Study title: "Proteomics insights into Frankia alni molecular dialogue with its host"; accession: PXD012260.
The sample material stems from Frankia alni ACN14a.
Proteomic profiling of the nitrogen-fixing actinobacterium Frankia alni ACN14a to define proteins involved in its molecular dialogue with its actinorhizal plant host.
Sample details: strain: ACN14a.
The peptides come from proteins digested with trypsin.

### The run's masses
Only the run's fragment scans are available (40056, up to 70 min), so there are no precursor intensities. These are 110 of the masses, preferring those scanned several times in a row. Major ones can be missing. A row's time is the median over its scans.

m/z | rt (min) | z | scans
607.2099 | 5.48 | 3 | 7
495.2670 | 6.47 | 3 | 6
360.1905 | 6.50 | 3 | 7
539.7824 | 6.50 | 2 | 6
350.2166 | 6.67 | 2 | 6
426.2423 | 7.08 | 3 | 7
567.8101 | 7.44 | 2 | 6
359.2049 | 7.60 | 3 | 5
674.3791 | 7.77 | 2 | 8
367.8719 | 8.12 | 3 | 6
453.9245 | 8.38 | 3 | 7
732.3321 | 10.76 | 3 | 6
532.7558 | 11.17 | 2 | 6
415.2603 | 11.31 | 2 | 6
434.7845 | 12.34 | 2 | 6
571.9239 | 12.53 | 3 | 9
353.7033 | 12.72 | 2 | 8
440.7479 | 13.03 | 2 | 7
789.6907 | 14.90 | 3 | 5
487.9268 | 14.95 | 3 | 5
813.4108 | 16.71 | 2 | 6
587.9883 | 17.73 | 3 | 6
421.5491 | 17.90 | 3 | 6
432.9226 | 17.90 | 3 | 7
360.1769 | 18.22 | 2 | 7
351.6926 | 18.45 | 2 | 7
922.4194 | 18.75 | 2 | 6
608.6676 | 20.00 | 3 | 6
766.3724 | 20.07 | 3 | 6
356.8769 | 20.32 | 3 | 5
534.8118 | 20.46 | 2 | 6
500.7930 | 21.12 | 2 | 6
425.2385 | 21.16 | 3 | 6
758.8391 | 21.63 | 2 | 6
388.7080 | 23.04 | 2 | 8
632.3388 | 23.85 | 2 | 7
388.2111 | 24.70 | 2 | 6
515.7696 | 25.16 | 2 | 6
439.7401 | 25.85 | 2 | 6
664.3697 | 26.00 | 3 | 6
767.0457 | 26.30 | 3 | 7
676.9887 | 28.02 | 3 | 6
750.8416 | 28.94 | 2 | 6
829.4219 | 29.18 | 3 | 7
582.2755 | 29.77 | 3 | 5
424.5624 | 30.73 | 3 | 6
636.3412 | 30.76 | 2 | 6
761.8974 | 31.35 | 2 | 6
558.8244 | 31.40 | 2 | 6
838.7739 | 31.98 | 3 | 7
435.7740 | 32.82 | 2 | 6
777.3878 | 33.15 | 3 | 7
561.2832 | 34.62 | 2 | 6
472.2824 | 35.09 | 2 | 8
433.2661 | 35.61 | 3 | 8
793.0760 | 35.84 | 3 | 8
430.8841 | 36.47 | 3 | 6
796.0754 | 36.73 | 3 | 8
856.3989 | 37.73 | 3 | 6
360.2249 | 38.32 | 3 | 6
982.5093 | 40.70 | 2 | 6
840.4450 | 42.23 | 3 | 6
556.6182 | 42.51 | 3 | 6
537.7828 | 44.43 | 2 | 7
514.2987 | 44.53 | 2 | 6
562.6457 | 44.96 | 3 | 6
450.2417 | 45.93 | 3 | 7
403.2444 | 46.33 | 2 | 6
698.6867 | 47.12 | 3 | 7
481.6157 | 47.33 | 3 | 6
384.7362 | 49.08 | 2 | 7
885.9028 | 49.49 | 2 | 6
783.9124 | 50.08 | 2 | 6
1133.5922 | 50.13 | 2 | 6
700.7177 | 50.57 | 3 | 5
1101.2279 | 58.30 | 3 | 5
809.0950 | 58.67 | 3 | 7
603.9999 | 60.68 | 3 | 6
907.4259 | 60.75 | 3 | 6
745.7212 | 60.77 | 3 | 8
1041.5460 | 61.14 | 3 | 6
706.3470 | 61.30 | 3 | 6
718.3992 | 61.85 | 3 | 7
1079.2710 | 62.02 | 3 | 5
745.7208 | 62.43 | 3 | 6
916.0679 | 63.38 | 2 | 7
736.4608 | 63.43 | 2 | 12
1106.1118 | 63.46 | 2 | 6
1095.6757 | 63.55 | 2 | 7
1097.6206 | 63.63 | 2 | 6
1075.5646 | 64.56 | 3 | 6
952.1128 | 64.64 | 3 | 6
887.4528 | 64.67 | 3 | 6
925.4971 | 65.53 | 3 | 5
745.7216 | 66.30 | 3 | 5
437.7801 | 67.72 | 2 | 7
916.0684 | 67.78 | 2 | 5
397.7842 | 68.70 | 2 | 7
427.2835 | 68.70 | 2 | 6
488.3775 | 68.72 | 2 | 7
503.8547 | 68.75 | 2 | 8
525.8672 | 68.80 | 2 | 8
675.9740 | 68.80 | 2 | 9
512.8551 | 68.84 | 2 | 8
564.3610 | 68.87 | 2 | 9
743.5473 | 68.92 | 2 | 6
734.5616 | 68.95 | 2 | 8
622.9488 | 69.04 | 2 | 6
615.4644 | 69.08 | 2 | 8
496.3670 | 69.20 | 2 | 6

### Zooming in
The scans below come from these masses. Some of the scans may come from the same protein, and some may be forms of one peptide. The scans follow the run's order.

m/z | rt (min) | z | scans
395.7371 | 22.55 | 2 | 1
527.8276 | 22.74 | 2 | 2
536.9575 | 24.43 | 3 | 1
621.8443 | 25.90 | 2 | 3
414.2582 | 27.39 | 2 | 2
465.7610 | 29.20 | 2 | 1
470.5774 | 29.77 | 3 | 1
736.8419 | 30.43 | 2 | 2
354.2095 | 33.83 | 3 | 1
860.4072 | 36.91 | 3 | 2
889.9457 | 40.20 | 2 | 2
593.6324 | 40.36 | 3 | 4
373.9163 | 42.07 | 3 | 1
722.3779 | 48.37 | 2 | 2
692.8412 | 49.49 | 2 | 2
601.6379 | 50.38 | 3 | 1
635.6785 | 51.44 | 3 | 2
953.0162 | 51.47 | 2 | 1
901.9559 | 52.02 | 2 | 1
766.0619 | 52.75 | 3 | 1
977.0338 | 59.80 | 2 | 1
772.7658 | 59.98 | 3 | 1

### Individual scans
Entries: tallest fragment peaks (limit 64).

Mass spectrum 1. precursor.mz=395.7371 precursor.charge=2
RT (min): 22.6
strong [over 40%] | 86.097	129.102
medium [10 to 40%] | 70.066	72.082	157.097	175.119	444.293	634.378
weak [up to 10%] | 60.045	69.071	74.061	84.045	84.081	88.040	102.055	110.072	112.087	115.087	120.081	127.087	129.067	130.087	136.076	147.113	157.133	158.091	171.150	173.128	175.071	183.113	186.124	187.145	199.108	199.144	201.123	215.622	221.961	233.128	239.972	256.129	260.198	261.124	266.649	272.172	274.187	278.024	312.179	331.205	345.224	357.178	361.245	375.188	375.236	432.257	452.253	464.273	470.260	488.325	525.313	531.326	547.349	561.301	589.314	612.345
Candidate peptides: {"GVSSVTLK": "almost certain"}
Assignments:
129.102  a2
86.097  imm. L/I
72.082  imm. V
157.097  b2
634.378  y6
361.245  y3
147.113  y1
173.128  VT-CO internal
260.198  y2
201.123  VT internal
375.188  SSVT internal
84.081  imm. K-NH3
547.349  y5
130.087  y1-NH3
74.061  imm. T
175.071  SS internal
60.045  imm. S
183.113  VT-H2O internal

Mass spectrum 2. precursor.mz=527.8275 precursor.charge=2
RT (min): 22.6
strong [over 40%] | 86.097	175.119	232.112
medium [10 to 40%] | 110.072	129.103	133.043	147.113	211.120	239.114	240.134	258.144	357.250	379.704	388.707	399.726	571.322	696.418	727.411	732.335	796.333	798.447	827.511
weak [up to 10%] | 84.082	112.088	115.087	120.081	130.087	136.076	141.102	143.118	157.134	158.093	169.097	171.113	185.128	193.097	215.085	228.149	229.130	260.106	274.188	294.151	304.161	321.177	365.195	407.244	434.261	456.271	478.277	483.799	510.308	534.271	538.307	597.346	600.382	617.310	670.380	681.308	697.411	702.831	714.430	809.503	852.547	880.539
Candidate peptides: {"ARLNAAVIAR": "almost certain"}
Assignments:
86.097  imm. L/I
175.119  y1
211.120  b2-NH3
827.511  y8
696.418  b7
714.430  y7
809.503  b8
880.539  b9
112.088  imm. R-NH3
229.130  y2-NH3
158.093  y1-NH3
483.799  y9-NH3++
852.547  a9
228.149  b2
600.382  y6
597.346  b6
Probably co-isolated: GSIAGVHLSSK/2 at m/z 528.30, with y1 147.113, b3 258.144, y3 321.177, y4 434.261, y5 571.322, y7 727.411, y8 798.447

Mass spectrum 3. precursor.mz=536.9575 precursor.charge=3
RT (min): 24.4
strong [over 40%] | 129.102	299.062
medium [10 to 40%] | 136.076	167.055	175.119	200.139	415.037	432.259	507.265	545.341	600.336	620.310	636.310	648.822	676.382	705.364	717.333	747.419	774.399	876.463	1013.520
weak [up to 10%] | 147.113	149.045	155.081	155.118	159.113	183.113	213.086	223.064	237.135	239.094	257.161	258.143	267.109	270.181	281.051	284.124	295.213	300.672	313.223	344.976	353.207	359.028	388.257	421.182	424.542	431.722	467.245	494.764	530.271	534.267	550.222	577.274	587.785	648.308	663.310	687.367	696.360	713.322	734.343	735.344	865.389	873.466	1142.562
Candidate peptides: {"AKLGPEHEAMIGTVR": "almost certain"}
Assignments:
705.364  y13++
648.822  y12++
747.419  y7
432.259  y4
876.463  y8
507.265  y9++
200.139  b2
545.341  y5
676.382  y6
620.310  y11++
175.119  y1
1013.520  y9
313.223  b3
295.213  b3-H2O
267.109  EH internal
467.245  b9++
431.722  b8++
1142.562  y10
183.113  b2-NH3
696.360  y13-H2O++
257.161  y2-NH3
155.081  GP internal
284.124  GPE internal
421.182  GPEH internal
258.143  GTV internal
Probably co-isolated: VHGPDAASVSSPDLQK/3 at m/z 536.61, with y1 147.113, b2 237.135, y3 388.257, b6 577.274, y5 600.336, b7 648.308, y6 687.367, b8 735.344, y7 774.399, y8 873.466

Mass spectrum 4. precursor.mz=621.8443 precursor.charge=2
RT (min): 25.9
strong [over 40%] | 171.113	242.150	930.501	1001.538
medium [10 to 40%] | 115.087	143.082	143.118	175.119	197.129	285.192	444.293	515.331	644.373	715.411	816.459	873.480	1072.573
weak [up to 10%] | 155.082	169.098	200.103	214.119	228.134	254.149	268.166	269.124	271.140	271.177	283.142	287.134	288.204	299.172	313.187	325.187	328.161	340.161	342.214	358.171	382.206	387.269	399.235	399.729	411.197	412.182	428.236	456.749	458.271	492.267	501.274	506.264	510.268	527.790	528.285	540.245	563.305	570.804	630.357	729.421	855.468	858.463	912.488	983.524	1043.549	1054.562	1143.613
Candidate peptides: {"VAAAGGTAEAGVIR": "almost certain"}
Assignments:
930.501  y10
171.113  b2
242.150  b3
1001.538  y11
715.411  y7
873.480  y9
143.118  a2
1072.573  y12
644.373  y6
515.331  y5
816.459  y8
143.082  AA internal
175.119  y1
115.087  AA-CO internal
444.293  y4
285.192  a4
214.119  AAA internal
912.488  y10-H2O
492.267  y11-H2O++
456.749  y10-H2O++
313.187  b4
288.204  y2
271.140  AAAG internal
527.790  y12-H2O++
1143.613  y13
200.103  AAG internal
510.268  b7-H2O
983.524  y11-H2O
287.134  AGGT internal
855.468  y9-H2O
271.177  y2-NH3
428.236  y9-H2O++
228.134  AGV internal
1054.562  y12-H2O
563.305  y13-H2O++
399.729  y8-H2O++
501.274  y11++
387.269  y3

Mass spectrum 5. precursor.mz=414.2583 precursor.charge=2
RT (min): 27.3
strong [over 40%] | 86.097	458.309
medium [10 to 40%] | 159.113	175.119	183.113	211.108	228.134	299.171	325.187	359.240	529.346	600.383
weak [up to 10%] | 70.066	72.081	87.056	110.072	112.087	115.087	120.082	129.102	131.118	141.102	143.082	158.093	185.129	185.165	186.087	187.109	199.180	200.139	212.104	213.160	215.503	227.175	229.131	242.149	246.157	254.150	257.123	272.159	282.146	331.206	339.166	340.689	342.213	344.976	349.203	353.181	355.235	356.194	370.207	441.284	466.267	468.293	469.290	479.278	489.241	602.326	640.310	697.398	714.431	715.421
Compared with scan 2, this peptide measures about 227.14 Da lighter. Recurring here: that scan's y1, y6 and y7. Shifted by that mass: scan 2's b6 to 370.207 (b4 here).
Candidate peptides: {"LNAAVIAR": "almost certain"}
Assignments:
86.097  imm. L/I
458.309  y4
228.134  b2
600.383  y6
529.346  y5
175.119  y1
359.240  y3
211.108  b2-NH3
299.171  b3
72.081  imm. V
200.139  a2
229.131  y2-NH3
158.093  y1-NH3
246.157  y2
714.431  y7
185.165  VI-CO internal
242.149  AAV internal
186.087  NA internal
342.213  y3-NH3
353.181  b4-NH3
282.146  b3-NH3
257.123  NAA internal
213.160  VI internal
355.235  AAVI internal
115.087  AA-CO internal
185.129  IA internal
87.056  imm. N
356.194  NAAV internal
441.284  y4-NH3
370.207  b4
143.082  AA internal
112.087  imm. R-NH3
697.398  y7-NH3
349.203  y7-NH3++

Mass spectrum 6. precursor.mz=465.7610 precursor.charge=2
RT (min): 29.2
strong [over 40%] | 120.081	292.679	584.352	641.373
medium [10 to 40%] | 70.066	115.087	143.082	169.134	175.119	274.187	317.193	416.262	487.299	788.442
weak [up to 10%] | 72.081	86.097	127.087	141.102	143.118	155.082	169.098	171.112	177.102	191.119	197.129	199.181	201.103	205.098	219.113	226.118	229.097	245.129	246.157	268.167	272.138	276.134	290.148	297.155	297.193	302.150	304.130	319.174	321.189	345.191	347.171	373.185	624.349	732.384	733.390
Candidate peptides: {"AAFGPAVAAR": "almost certain"}
Assignments:
120.081  imm. F
292.679  y6++
641.373  y7
584.352  y6
70.066  imm. P
115.087  a2
143.082  b2
416.262  y4
487.299  y5
317.193  y3
788.442  y8
175.119  y1
205.098  FG internal
169.098  PA internal
321.189  y7++
276.134  AFG internal
155.082  GP internal
127.087  GP-CO internal
72.081  imm. V
177.102  FG-CO internal
191.119  AF-CO internal
141.102  PA-CO internal
226.118  GPA internal
290.148  b3
347.171  b4
302.150  FGP internal
246.157  y2
272.138  b3-H2O
171.112  AV internal
268.167  PAV internal
143.118  AV-CO internal
624.349  y7-NH3
373.185  AFGP internal
219.113  AF internal
319.174  a4

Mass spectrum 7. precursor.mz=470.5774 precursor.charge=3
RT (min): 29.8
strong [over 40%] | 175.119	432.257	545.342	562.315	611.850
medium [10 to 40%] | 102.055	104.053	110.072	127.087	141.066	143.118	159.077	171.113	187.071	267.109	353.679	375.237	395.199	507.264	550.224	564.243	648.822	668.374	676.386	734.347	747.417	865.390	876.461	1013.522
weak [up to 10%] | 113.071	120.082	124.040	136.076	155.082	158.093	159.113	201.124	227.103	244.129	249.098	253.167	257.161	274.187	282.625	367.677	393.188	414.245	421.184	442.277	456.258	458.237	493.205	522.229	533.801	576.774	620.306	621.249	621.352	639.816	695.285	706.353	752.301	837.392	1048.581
Against scan 3, this peptide measures about 199.14 Da lighter. The peaks in common include that scan's y5, y6, y7, y8, y9, y9++, y11++ and y12++. Shifted by that mass, divided by the ion's charge: that scan's b9++ to 367.677 (b7++ here).
Candidate peptides: {"LGPEHEAMIGTVR": "almost certain"}
Assignments:
432.257  y4
175.119  y1
545.342  y5
159.077  GT internal
648.822  y12++
747.417  y7
507.264  y9++
876.461  y8
110.072  imm. H
141.066  GT-H2O internal
676.386  y6
865.390  b8
171.113  b2
267.109  EH internal
143.118  a2
734.347  b7
104.053  imm. M
1013.522  y9
102.055  imm. E
564.243  PEHEA internal
375.237  y3
127.087  GP-CO internal
695.285  PEHEAM internal
620.306  y11++
414.245  y4-H2O
274.187  y2
155.082  GP internal
158.093  y1-NH3
421.184  GPEH internal
249.098  EH-H2O internal
837.392  a8
257.161  y2-NH3
706.353  a7
639.816  y12-H2O++
367.677  b7++
201.124  TV internal
493.205  PEHE internal
227.103  PE internal

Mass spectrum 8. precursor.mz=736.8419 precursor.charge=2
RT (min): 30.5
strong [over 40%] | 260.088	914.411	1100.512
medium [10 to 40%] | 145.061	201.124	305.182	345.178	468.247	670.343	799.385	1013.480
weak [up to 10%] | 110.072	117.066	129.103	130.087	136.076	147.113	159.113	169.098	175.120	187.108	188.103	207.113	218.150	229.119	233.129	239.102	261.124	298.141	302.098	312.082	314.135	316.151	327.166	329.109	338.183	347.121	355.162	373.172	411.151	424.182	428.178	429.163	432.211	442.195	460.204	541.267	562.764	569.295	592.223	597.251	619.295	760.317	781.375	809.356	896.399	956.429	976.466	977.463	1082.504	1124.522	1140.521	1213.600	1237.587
Candidate peptides: {"SGDLSVDETTYSAK": "almost certain"}
Assignments:
260.088  b3
1100.512  y10
914.411  y8
1013.480  y9
305.182  y3
145.061  b2
799.385  y7
201.124  y2-NH3
345.178  a4
670.343  y6
468.247  y4
569.295  y5
136.076  imm. Y
373.172  b4
147.113  y1
460.204  b5
442.195  b5-H2O
129.103  y1-H2O
218.150  y2
1082.504  y10-H2O
1213.600  y11
229.119  DL internal
355.162  b4-H2O
298.141  DLS-H2O internal
117.066  a2
159.113  SV-CO internal
896.399  y8-H2O
432.211  a5
781.375  y7-H2O
187.108  SV internal
541.267  b6-H2O
130.087  y1-NH3
169.098  SV-H2O internal
316.151  DLS internal

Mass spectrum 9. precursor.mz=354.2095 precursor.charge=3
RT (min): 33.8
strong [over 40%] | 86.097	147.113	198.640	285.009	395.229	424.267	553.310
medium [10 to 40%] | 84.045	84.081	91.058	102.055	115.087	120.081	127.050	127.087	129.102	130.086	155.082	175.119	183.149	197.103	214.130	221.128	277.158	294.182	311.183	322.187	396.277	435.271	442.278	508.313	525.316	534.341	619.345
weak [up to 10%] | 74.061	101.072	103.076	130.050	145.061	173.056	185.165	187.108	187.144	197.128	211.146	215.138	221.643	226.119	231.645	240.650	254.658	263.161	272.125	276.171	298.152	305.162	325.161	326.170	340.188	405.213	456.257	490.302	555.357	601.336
Candidate peptides: {"GRPLELTFK": "almost certain"}
Assignments:
86.097  imm. L/I
147.113  y1
424.267  b4
553.310  b5
395.229  y3
102.055  imm. E
294.182  y2
197.103  b2-NH3
214.130  b2
120.081  imm. F
129.102  y1-H2O
508.313  y4
130.086  y1-NH3
84.045  imm. E-H2O
525.316  a5
84.081  imm. K-NH3
183.149  PL-CO internal
277.158  b5++
619.345  y5-H2O
311.183  b3
197.128  LT-H2O internal
490.302  y4-H2O
215.138  LT internal
74.061  y1++
211.146  PL internal
276.171  y2-H2O
187.144  LT-CO internal
340.188  PLE internal
254.658  y4++

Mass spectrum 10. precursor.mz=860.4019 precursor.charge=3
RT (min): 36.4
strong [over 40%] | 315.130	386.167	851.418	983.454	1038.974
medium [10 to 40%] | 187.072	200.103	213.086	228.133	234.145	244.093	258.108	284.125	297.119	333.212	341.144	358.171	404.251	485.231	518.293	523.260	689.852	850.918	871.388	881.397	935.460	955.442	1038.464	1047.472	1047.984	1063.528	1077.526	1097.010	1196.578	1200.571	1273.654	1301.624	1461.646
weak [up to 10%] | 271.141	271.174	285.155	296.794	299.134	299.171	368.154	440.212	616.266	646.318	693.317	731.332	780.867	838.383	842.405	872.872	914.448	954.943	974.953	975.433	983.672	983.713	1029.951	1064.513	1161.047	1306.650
Candidate peptides: not identified

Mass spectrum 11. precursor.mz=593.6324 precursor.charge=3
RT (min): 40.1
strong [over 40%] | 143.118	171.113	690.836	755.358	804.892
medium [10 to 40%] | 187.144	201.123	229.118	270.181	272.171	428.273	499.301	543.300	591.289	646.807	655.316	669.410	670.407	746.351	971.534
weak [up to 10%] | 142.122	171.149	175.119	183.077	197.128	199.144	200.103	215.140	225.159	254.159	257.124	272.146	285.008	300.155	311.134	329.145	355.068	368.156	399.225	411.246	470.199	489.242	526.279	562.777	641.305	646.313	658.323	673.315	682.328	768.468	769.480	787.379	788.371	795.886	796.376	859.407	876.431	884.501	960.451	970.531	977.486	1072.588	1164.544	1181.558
Candidate peptides: {"AVVEAQGFTAFDDRPR": "almost certain"}
Assignments:
143.118  a2
690.836  y12++
804.892  y14++
755.358  y13++
171.113  b2
428.273  y3
591.289  y10++
229.118  VE internal
543.300  y4
201.123  VE-CO internal
655.316  y11++
746.351  y13-H2O++
646.807  y11-NH3++
272.171  y2
270.181  b3
175.119  y1
200.103  AQ internal
960.451  y8-NH3
1164.544  y10-NH3
300.155  VEA internal
489.242  y8++
788.371  y6-NH3
171.149  VV-CO internal
646.313  y11-H2O++
977.486  y8
859.407  y7-NH3
796.376  y14-NH3++
311.134  EAQ-H2O internal
411.246  y3-NH3
682.328  y12-NH3++
399.225  b4
526.279  y4-NH3
795.886  y14-H2O++
658.323  y5
787.379  y6-H2O
876.431  y7
257.124  AQG internal
641.305  y5-NH3
199.144  VV internal
329.145  EAQ internal
562.777  y9++

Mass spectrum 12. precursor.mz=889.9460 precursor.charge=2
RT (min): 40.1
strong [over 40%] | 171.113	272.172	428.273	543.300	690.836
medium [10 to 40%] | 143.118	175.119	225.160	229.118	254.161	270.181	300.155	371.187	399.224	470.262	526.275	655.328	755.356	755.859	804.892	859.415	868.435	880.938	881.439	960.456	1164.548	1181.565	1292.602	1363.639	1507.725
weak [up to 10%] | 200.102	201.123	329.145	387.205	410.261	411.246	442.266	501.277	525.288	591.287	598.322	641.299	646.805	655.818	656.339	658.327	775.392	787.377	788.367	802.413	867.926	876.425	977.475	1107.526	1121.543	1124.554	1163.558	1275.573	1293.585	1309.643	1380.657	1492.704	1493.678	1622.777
Same neutral mass as scan 11, in a different charge state and at about the same time. Shared peaks include scan 11's y4, y5, y7, y8, y10++, y12++, y13++ and y14++.
Candidate peptides: {"AVVEAQGFTAFDDRPR": "almost certain"}
Assignments:
428.273  y3
543.300  y4
171.113  b2
272.172  y2
690.836  y12++
1164.548  y10-NH3
881.439  precursor-NH3++
270.181  b3
143.118  a2
804.892  y14++
399.224  b4
229.118  VE internal
880.938  precursor-H2O++
1181.565  y10
300.155  VEA internal
960.456  y8-NH3
175.119  y1
470.262  b5
1292.602  y11-NH3
755.859  y13++ iso1
755.356  y13++
1363.639  y12-NH3
526.275  y4-NH3
859.415  y7-NH3
1507.725  b14
254.161  y2-H2O
411.246  y3-NH3
1492.704  y13-NH3
525.288  y4-H2O
591.287  y10++
977.475  y8
788.367  y6-NH3
1380.657  y12
876.425  y7
1309.643  y11
641.299  y5-NH3
598.322  b6
802.413  b8
1107.526  y9-NH3
1163.558  y10-H2O
658.327  y5
442.266  a5
410.261  y3-H2O
646.805  y11-NH3++
201.123  VE-CO internal
329.145  EAQ internal
1124.554  y9
787.377  y6-H2O
200.102  AQ internal

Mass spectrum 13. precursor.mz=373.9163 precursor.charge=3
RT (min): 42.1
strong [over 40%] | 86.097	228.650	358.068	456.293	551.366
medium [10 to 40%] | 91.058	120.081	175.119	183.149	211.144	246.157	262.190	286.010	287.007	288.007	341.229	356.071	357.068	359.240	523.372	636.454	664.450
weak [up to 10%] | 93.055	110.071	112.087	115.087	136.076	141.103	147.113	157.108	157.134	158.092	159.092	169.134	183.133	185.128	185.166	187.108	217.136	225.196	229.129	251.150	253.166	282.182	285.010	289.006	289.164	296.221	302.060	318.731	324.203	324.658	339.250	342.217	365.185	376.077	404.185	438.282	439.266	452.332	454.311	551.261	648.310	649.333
Candidate peptides: {"ALRPLLPLAR": "almost certain"}
Assignments:
456.293  y4
86.097  imm. L/I
551.366  b5
228.650  y4++
175.119  y1
523.372  a5
359.240  y3
183.149  PL-CO internal
246.157  y2
636.454  a6
341.229  b3
664.450  b6
211.144  PL internal
439.266  y4-NH3
157.134  a2
229.129  y2-NH3
158.092  y1-NH3
185.128  b2
112.087  imm. R-NH3
438.282  b4
324.203  b3-NH3
282.182  PLA internal
157.108  y1-H2O
342.217  y3-NH3

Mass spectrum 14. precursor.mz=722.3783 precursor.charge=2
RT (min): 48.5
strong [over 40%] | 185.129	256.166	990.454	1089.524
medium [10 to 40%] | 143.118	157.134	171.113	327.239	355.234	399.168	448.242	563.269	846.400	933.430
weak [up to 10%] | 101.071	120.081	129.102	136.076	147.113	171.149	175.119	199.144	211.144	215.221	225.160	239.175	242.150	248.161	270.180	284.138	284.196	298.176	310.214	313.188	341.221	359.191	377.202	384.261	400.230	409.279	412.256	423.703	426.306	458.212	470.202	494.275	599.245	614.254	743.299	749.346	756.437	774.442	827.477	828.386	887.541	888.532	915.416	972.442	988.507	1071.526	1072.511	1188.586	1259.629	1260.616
Candidate peptides: {"ALAVVGSPWDAETK": "almost certain"}
Assignments:
256.166  b3
185.129  b2
990.454  y9
1089.524  y10
846.400  y7
355.234  b4
157.134  a2
327.239  a4
143.118  AV-CO internal
933.430  y8
448.242  y4
171.113  AV internal
563.269  y5
399.168  PWD internal
248.161  y2
1188.586  y11
284.196  LAV internal
599.245  PWDAE internal
1259.629  y12
270.180  AVV internal
171.149  VV-CO internal
972.442  y9-H2O
199.144  VV internal
423.703  y7++
470.202  PWDA internal
359.191  y3-H2O
377.202  y3
828.386  y7-H2O
749.346  y6
284.138  PW internal
458.212  y8-H2O++
129.102  y1-H2O
147.113  y1
915.416  y8-H2O

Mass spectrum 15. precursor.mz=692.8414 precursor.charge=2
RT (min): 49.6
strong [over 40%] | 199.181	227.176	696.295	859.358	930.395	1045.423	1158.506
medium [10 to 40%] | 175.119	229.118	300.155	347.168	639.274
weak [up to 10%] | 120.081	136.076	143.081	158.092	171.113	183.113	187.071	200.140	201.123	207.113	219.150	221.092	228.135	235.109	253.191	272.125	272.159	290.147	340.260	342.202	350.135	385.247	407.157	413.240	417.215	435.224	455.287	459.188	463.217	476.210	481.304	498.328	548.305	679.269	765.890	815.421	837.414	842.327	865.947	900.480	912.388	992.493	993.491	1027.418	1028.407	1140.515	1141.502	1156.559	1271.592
Candidate peptides: {"LLLDAYGYEGDR": "almost certain"}
Assignments:
199.181  a2
227.176  b2
1045.423  y9
1158.506  y10
696.295  y6
930.395  y8
859.358  y7
175.119  y1
300.155  LDA internal
347.168  y3
229.118  LD internal
639.274  y5
413.240  LLDA internal
342.202  LLD internal
136.076  imm. Y
476.210  y4
350.135  DAY internal
1271.592  y11
463.217  LDAY internal
455.287  b4
201.123  LD-CO internal
207.113  AY-CO internal
340.260  b3
290.147  y2
459.188  y4-NH3
679.269  y6-NH3
1027.418  y9-H2O
235.109  AY internal
158.092  y1-NH3
842.327  y7-NH3
187.071  DA internal
221.092  YG internal
912.388  y8-H2O
407.157  DAYG internal

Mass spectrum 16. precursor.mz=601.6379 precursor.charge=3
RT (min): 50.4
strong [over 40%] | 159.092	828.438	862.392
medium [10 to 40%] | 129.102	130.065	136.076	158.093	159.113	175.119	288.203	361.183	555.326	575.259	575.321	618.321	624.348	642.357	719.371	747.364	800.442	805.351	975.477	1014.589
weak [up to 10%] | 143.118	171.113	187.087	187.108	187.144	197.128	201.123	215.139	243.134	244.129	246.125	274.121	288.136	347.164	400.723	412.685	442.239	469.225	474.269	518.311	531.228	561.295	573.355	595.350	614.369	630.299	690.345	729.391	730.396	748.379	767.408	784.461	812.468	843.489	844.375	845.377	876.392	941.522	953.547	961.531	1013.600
Candidate peptides: {"GREVLSWLDGDTIGER": "almost certain"}
Assignments:
862.392  y8
828.438  b7
159.092  imm. W
175.119  y1
642.357  b6
800.442  a7
747.364  y7
555.326  b5
975.477  y9
361.183  y3
575.321  y5
624.348  b6-H2O
158.093  y1-NH3
690.345  y6
143.118  IG-CO internal
171.113  IG internal
215.139  TI internal
201.123  LS internal
474.269  y4
844.375  y8-H2O
187.144  TI-CO internal
442.239  b4
274.121  SW internal
941.522  b8
197.128  TI-H2O internal
246.125  SW-CO internal

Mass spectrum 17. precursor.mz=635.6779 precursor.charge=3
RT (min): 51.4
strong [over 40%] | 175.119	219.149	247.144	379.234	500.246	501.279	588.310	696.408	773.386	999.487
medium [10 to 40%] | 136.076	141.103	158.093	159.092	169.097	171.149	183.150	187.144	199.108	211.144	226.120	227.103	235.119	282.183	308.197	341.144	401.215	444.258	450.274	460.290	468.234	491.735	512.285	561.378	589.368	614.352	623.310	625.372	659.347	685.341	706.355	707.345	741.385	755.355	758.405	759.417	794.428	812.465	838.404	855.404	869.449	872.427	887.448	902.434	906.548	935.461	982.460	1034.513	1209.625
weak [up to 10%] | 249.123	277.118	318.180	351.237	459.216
Candidate peptides: {"FVAPPIAPLPENASGPTAR": "almost certain"}
Assignments:
999.487  y10
588.310  y6
773.386  y8
175.119  y1
219.149  a2
696.408  b7
379.234  APPI internal
501.279  y5
500.246  y10++
247.144  b2
659.347  y7
589.368  PPIAPL internal
308.197  PPI internal
1209.625  y12
227.103  PE internal
183.150  PI-CO internal
341.144  PEN internal
902.434  y9
794.428  y16++
199.108  PT internal
169.097  AP internal
625.372  b6
444.258  y4
491.735  y10-NH3++
141.103  AP-CO internal
982.460  y10-NH3
211.144  PI internal
906.548  b9
282.183  PIA internal
512.285  b5
158.093  y1-NH3
318.180  b3

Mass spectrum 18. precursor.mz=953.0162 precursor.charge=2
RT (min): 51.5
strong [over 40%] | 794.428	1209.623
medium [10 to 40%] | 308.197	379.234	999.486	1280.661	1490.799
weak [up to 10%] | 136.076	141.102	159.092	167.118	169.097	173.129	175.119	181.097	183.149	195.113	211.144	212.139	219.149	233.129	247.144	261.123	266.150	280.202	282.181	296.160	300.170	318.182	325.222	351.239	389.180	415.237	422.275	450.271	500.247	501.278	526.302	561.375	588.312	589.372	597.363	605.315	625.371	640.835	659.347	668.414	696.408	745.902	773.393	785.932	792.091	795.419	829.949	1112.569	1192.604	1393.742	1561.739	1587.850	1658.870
The same neutral mass as scan 17, at another charge and at about the same time. Recurring here: that scan's y5, y6, y7, y8, y10, y10++, y12 and y16++.
Candidate peptides: {"FVAPPIAPLPENASGPTAR": "almost certain"}
Assignments:
794.428  y16++
1209.623  y12
379.234  APPI internal
1280.661  y13
999.486  y10
1490.799  y15
308.197  PPI internal
696.408  b7
1587.850  y16
247.144  b2
625.371  b6
219.149  a2
282.181  PIA internal
745.902  y15++
500.247  y10++
169.097  AP internal
589.372  PPIAPL internal
1393.742  y14
183.149  PI-CO internal
605.315  y12++
640.835  y13++
266.150  APP internal
211.144  PI internal
141.102  AP-CO internal
773.393  y8
318.182  b3
668.414  a7
175.119  y1
1112.569  y11
195.113  PP internal
829.949  y17++
1192.604  y12-NH3
167.118  PP-CO internal
415.237  b4
588.312  y6
300.170  b3-H2O
501.278  y5
659.347  y7

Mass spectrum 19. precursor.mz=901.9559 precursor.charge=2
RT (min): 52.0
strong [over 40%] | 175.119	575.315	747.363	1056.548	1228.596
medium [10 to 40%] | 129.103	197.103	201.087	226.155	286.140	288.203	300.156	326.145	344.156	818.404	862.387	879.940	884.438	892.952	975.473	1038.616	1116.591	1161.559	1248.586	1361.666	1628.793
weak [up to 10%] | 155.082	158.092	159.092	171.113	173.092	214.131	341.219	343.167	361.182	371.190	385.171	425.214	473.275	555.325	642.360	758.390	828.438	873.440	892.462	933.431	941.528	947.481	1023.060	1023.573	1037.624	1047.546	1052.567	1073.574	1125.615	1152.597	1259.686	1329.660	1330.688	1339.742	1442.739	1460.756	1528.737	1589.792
The same neutral mass as scan 16, in a different charge state, but 2 min later. Recurring here: scan 16's b7, b8, y1, y3, y5, y7, y8 and y9.
Candidate peptides: {"GREVLSWLDGDTIGER": "almost certain"}
Assignments:
747.363  y7
1056.548  b9
575.315  y5
1228.596  b11
175.119  y1
892.952  precursor-H2O++
1248.586  y11
326.145  b3-NH3
1628.793  b15
300.156  IGE internal
286.140  LDG internal
197.103  b2-NH3
862.387  y8
975.473  y9
344.156  y3-NH3
1161.559  y10
1361.666  y12
941.528  b8
214.131  b2
425.214  b4-NH3
1329.660  b12
555.325  b5
1589.792  y14
158.092  y1-NH3
171.113  IG internal
343.167  b3
1442.739  b13
1460.756  y13
828.438  b7
159.092  imm. W
361.182  y3
642.360  b6
873.440  y15++

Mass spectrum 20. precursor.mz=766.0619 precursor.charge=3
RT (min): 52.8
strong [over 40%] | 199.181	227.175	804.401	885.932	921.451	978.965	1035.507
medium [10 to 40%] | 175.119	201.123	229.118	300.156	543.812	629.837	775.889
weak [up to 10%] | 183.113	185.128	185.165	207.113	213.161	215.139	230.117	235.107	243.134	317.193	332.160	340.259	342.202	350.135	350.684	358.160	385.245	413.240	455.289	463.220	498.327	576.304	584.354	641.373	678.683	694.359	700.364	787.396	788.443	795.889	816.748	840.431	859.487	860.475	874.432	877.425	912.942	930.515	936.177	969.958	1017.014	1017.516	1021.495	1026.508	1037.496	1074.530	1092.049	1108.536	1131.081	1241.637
Compared with scan 15, this peptide measures about 911.50 Da heavier. Recurring here: scan 15's b2, b3, b4 and y1.
Candidate peptides: {"LLLDAYGYEGDRAAFGPAVAAR": "almost certain"}
Assignments:
1035.507  y20++
978.965  y19++
199.181  a2
804.401  y16++
921.451  y18++
885.932  y17++
227.175  b2
543.812  y11++
229.118  LD internal
201.123  LD-CO internal
629.837  y13++
300.156  LDA internal
775.889  y15++
175.119  y1
1092.049  y21++
694.359  y14++
413.240  LLDA internal
641.373  y7
342.202  LLD internal
788.443  y8
1017.516  b20-H2O++ iso1
930.515  y10
584.354  y6
463.220  LDAY internal
1026.508  y20-H2O++
859.487  y9
877.425  y17-NH3++
455.289  b4
969.958  y19-H2O++
350.135  DAY internal
1241.637  y13-NH3
1017.014  b20-H2O++
235.107  AY internal
912.942  y18-NH3++
207.113  AY-CO internal
795.889  y16-NH3++
317.193  y3
340.259  b3

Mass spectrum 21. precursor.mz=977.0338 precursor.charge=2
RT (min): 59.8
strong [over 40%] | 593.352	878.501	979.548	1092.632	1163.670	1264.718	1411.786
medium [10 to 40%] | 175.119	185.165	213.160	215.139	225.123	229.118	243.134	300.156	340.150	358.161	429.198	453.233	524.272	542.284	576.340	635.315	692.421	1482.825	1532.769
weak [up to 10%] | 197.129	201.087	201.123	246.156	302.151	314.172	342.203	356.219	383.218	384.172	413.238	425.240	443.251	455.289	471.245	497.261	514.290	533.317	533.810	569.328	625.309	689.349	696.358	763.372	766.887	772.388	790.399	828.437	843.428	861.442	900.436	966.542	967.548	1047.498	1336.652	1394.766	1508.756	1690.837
Candidate peptides: {"ELDLAFTALTWVPLHAR": "almost certain"}
Assignments:
593.352  y5
979.548  y8
1264.718  y11
1092.632  y9
1411.786  y12
1163.670  y10
878.501  y7
358.161  b3
692.421  y6
1482.825  y13
340.150  b3-H2O
542.284  b5
300.156  DLA internal
175.119  y1
243.134  b2
225.123  b2-H2O
215.139  a2
229.118  LD internal
453.233  b4-H2O
524.272  b5-H2O
342.203  LDL internal
246.156  y2
471.245  b4
383.218  y3
201.123  LD-CO internal
197.129  VP internal
443.251  a4
514.290  a5
861.442  b8
843.428  b8-H2O
772.388  b7-H2O
413.238  LDLA internal
689.349  b6
790.399  b7
1394.766  y12-NH3
Probably co-isolated: VLIELGLGDSELGTPVAAFFHQPSFER/3 at m/z 977.17, with b2 213.160, b4 455.289, y5 635.315, y6 763.372, y7 900.436, y8 1047.498, y11 1336.652, y13 1532.769, y15 1690.837

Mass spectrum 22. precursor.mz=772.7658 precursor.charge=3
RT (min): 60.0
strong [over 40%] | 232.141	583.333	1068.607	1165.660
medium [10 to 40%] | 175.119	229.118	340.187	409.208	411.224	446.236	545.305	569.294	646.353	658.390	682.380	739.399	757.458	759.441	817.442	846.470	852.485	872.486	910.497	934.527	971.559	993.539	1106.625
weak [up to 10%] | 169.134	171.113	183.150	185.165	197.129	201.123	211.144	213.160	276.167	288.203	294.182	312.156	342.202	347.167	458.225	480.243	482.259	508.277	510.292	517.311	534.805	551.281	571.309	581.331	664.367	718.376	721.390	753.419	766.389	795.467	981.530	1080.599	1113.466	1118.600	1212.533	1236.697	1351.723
Candidate peptides: {"VAPLEASALLDAPPVDVIVVDGR": "almost certain"}
Assignments:
583.333  y11++
1068.607  y10
1165.660  y11
232.141  y2
872.486  y8
409.208  PPVD internal
411.224  APLE internal
658.390  y6
545.305  y5
757.458  y7
340.187  PLE internal
852.485  b9
175.119  y1
229.118  LD internal
739.399  b8
569.294  PLEASA internal
446.236  y4
971.559  y9
1351.723  y13
211.144  PL internal
508.277  PPVDV internal
534.805  y10++
342.202  LLD internal
312.156  PVD internal
171.113  b2
347.167  y3
721.390  b8-H2O
1236.697  y12
581.331  b6
185.165  VI-CO internal
294.182  PPV internal
169.134  PV-CO internal
183.150  PL-CO internal
1080.599  b11
213.160  VI internal
510.292  b5
197.129  PV internal
201.123  LD-CO internal

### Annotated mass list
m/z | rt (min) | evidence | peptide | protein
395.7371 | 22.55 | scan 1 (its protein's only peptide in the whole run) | GVSSVTLK | DUF4236 domain-containing protein (Q0RTR1) (rests on one peptide)
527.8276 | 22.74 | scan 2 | ARLNAAVIAR | TfxG-like immunity protein against TfxA-like peptides (Q0RIS6)
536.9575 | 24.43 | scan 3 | AKLGPEHEAMIGTVR | Transcriptional regulatory protein glnR (Q0RS63)
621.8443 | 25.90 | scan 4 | VAAAGGTAEAGVIR | Transcriptional regulatory protein glnR (Q0RS63)
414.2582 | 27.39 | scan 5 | LNAAVIAR | TfxG-like immunity protein against TfxA-like peptides (Q0RIS6)
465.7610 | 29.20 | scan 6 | AAFGPAVAAR | TfxG-like immunity protein against TfxA-like peptides (Q0RIS6)
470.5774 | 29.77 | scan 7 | LGPEHEAMIGTVR | Transcriptional regulatory protein glnR (Q0RS63)
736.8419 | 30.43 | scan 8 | SGDLSVDETTYSAK | Transcriptional regulatory protein glnR (Q0RS63)
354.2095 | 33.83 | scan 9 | GRPLELTFK | Transcriptional regulatory protein glnR (Q0RS63)
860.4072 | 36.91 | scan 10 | unlabelled | -
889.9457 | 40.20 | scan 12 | AVVEAQGFTAFDDRPR | TfxG-like immunity protein against TfxA-like peptides (Q0RIS6)
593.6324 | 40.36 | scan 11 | AVVEAQGFTAFDDRPR | TfxG-like immunity protein against TfxA-like peptides (Q0RIS6)
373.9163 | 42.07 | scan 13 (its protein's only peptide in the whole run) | ALRPLLPLAR | Amidase (Q0RTQ9) (rests on one peptide)
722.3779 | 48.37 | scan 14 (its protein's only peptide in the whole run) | ALAVVGSPWDAETK | Uncharacterized protein (Q0RUF5) (rests on one peptide)
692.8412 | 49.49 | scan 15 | LLLDAYGYEGDR | TfxG-like immunity protein against TfxA-like peptides (Q0RIS6)
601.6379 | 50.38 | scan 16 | GREVLSWLDGDTIGER | TfxG-like immunity protein against TfxA-like peptides (Q0RIS6)
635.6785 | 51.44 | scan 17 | FVAPPIAPLPENASGPTAR | Transcriptional regulatory protein glnR (Q0RS63)
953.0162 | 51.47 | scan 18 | FVAPPIAPLPENASGPTAR | Transcriptional regulatory protein glnR (Q0RS63)
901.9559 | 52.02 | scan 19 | GREVLSWLDGDTIGER | TfxG-like immunity protein against TfxA-like peptides (Q0RIS6)
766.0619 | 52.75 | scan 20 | LLLDAYGYEGDRAAFGPAVAAR | TfxG-like immunity protein against TfxA-like peptides (Q0RIS6)
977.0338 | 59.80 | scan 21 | ELDLAFTALTWVPLHAR | TfxG-like immunity protein against TfxA-like peptides (Q0RIS6)
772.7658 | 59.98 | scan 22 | VAPLEASALLDAPPVDVIVVDGR | Transcriptional regulatory protein glnR (Q0RS63)

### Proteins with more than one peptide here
- Scans 2, 5, 6, 11, 12, 15, 16, 19, 20 and 21: 8 peptides of TfxG-like immunity protein against TfxA-like peptides (FRAAL3947, Q0RIS6). These scans cover residues 37-52, 136-168 and 172-203 of its 232 residues.
- Scans 3, 4, 7, 8, 9, 17, 18 and 22: 7 peptides of Transcriptional regulatory protein glnR (FRAAL0936, Q0RS63). These scans cover residues 25-47, 111-138, 141-149, 195-209 and 215-233 of its 245 residues.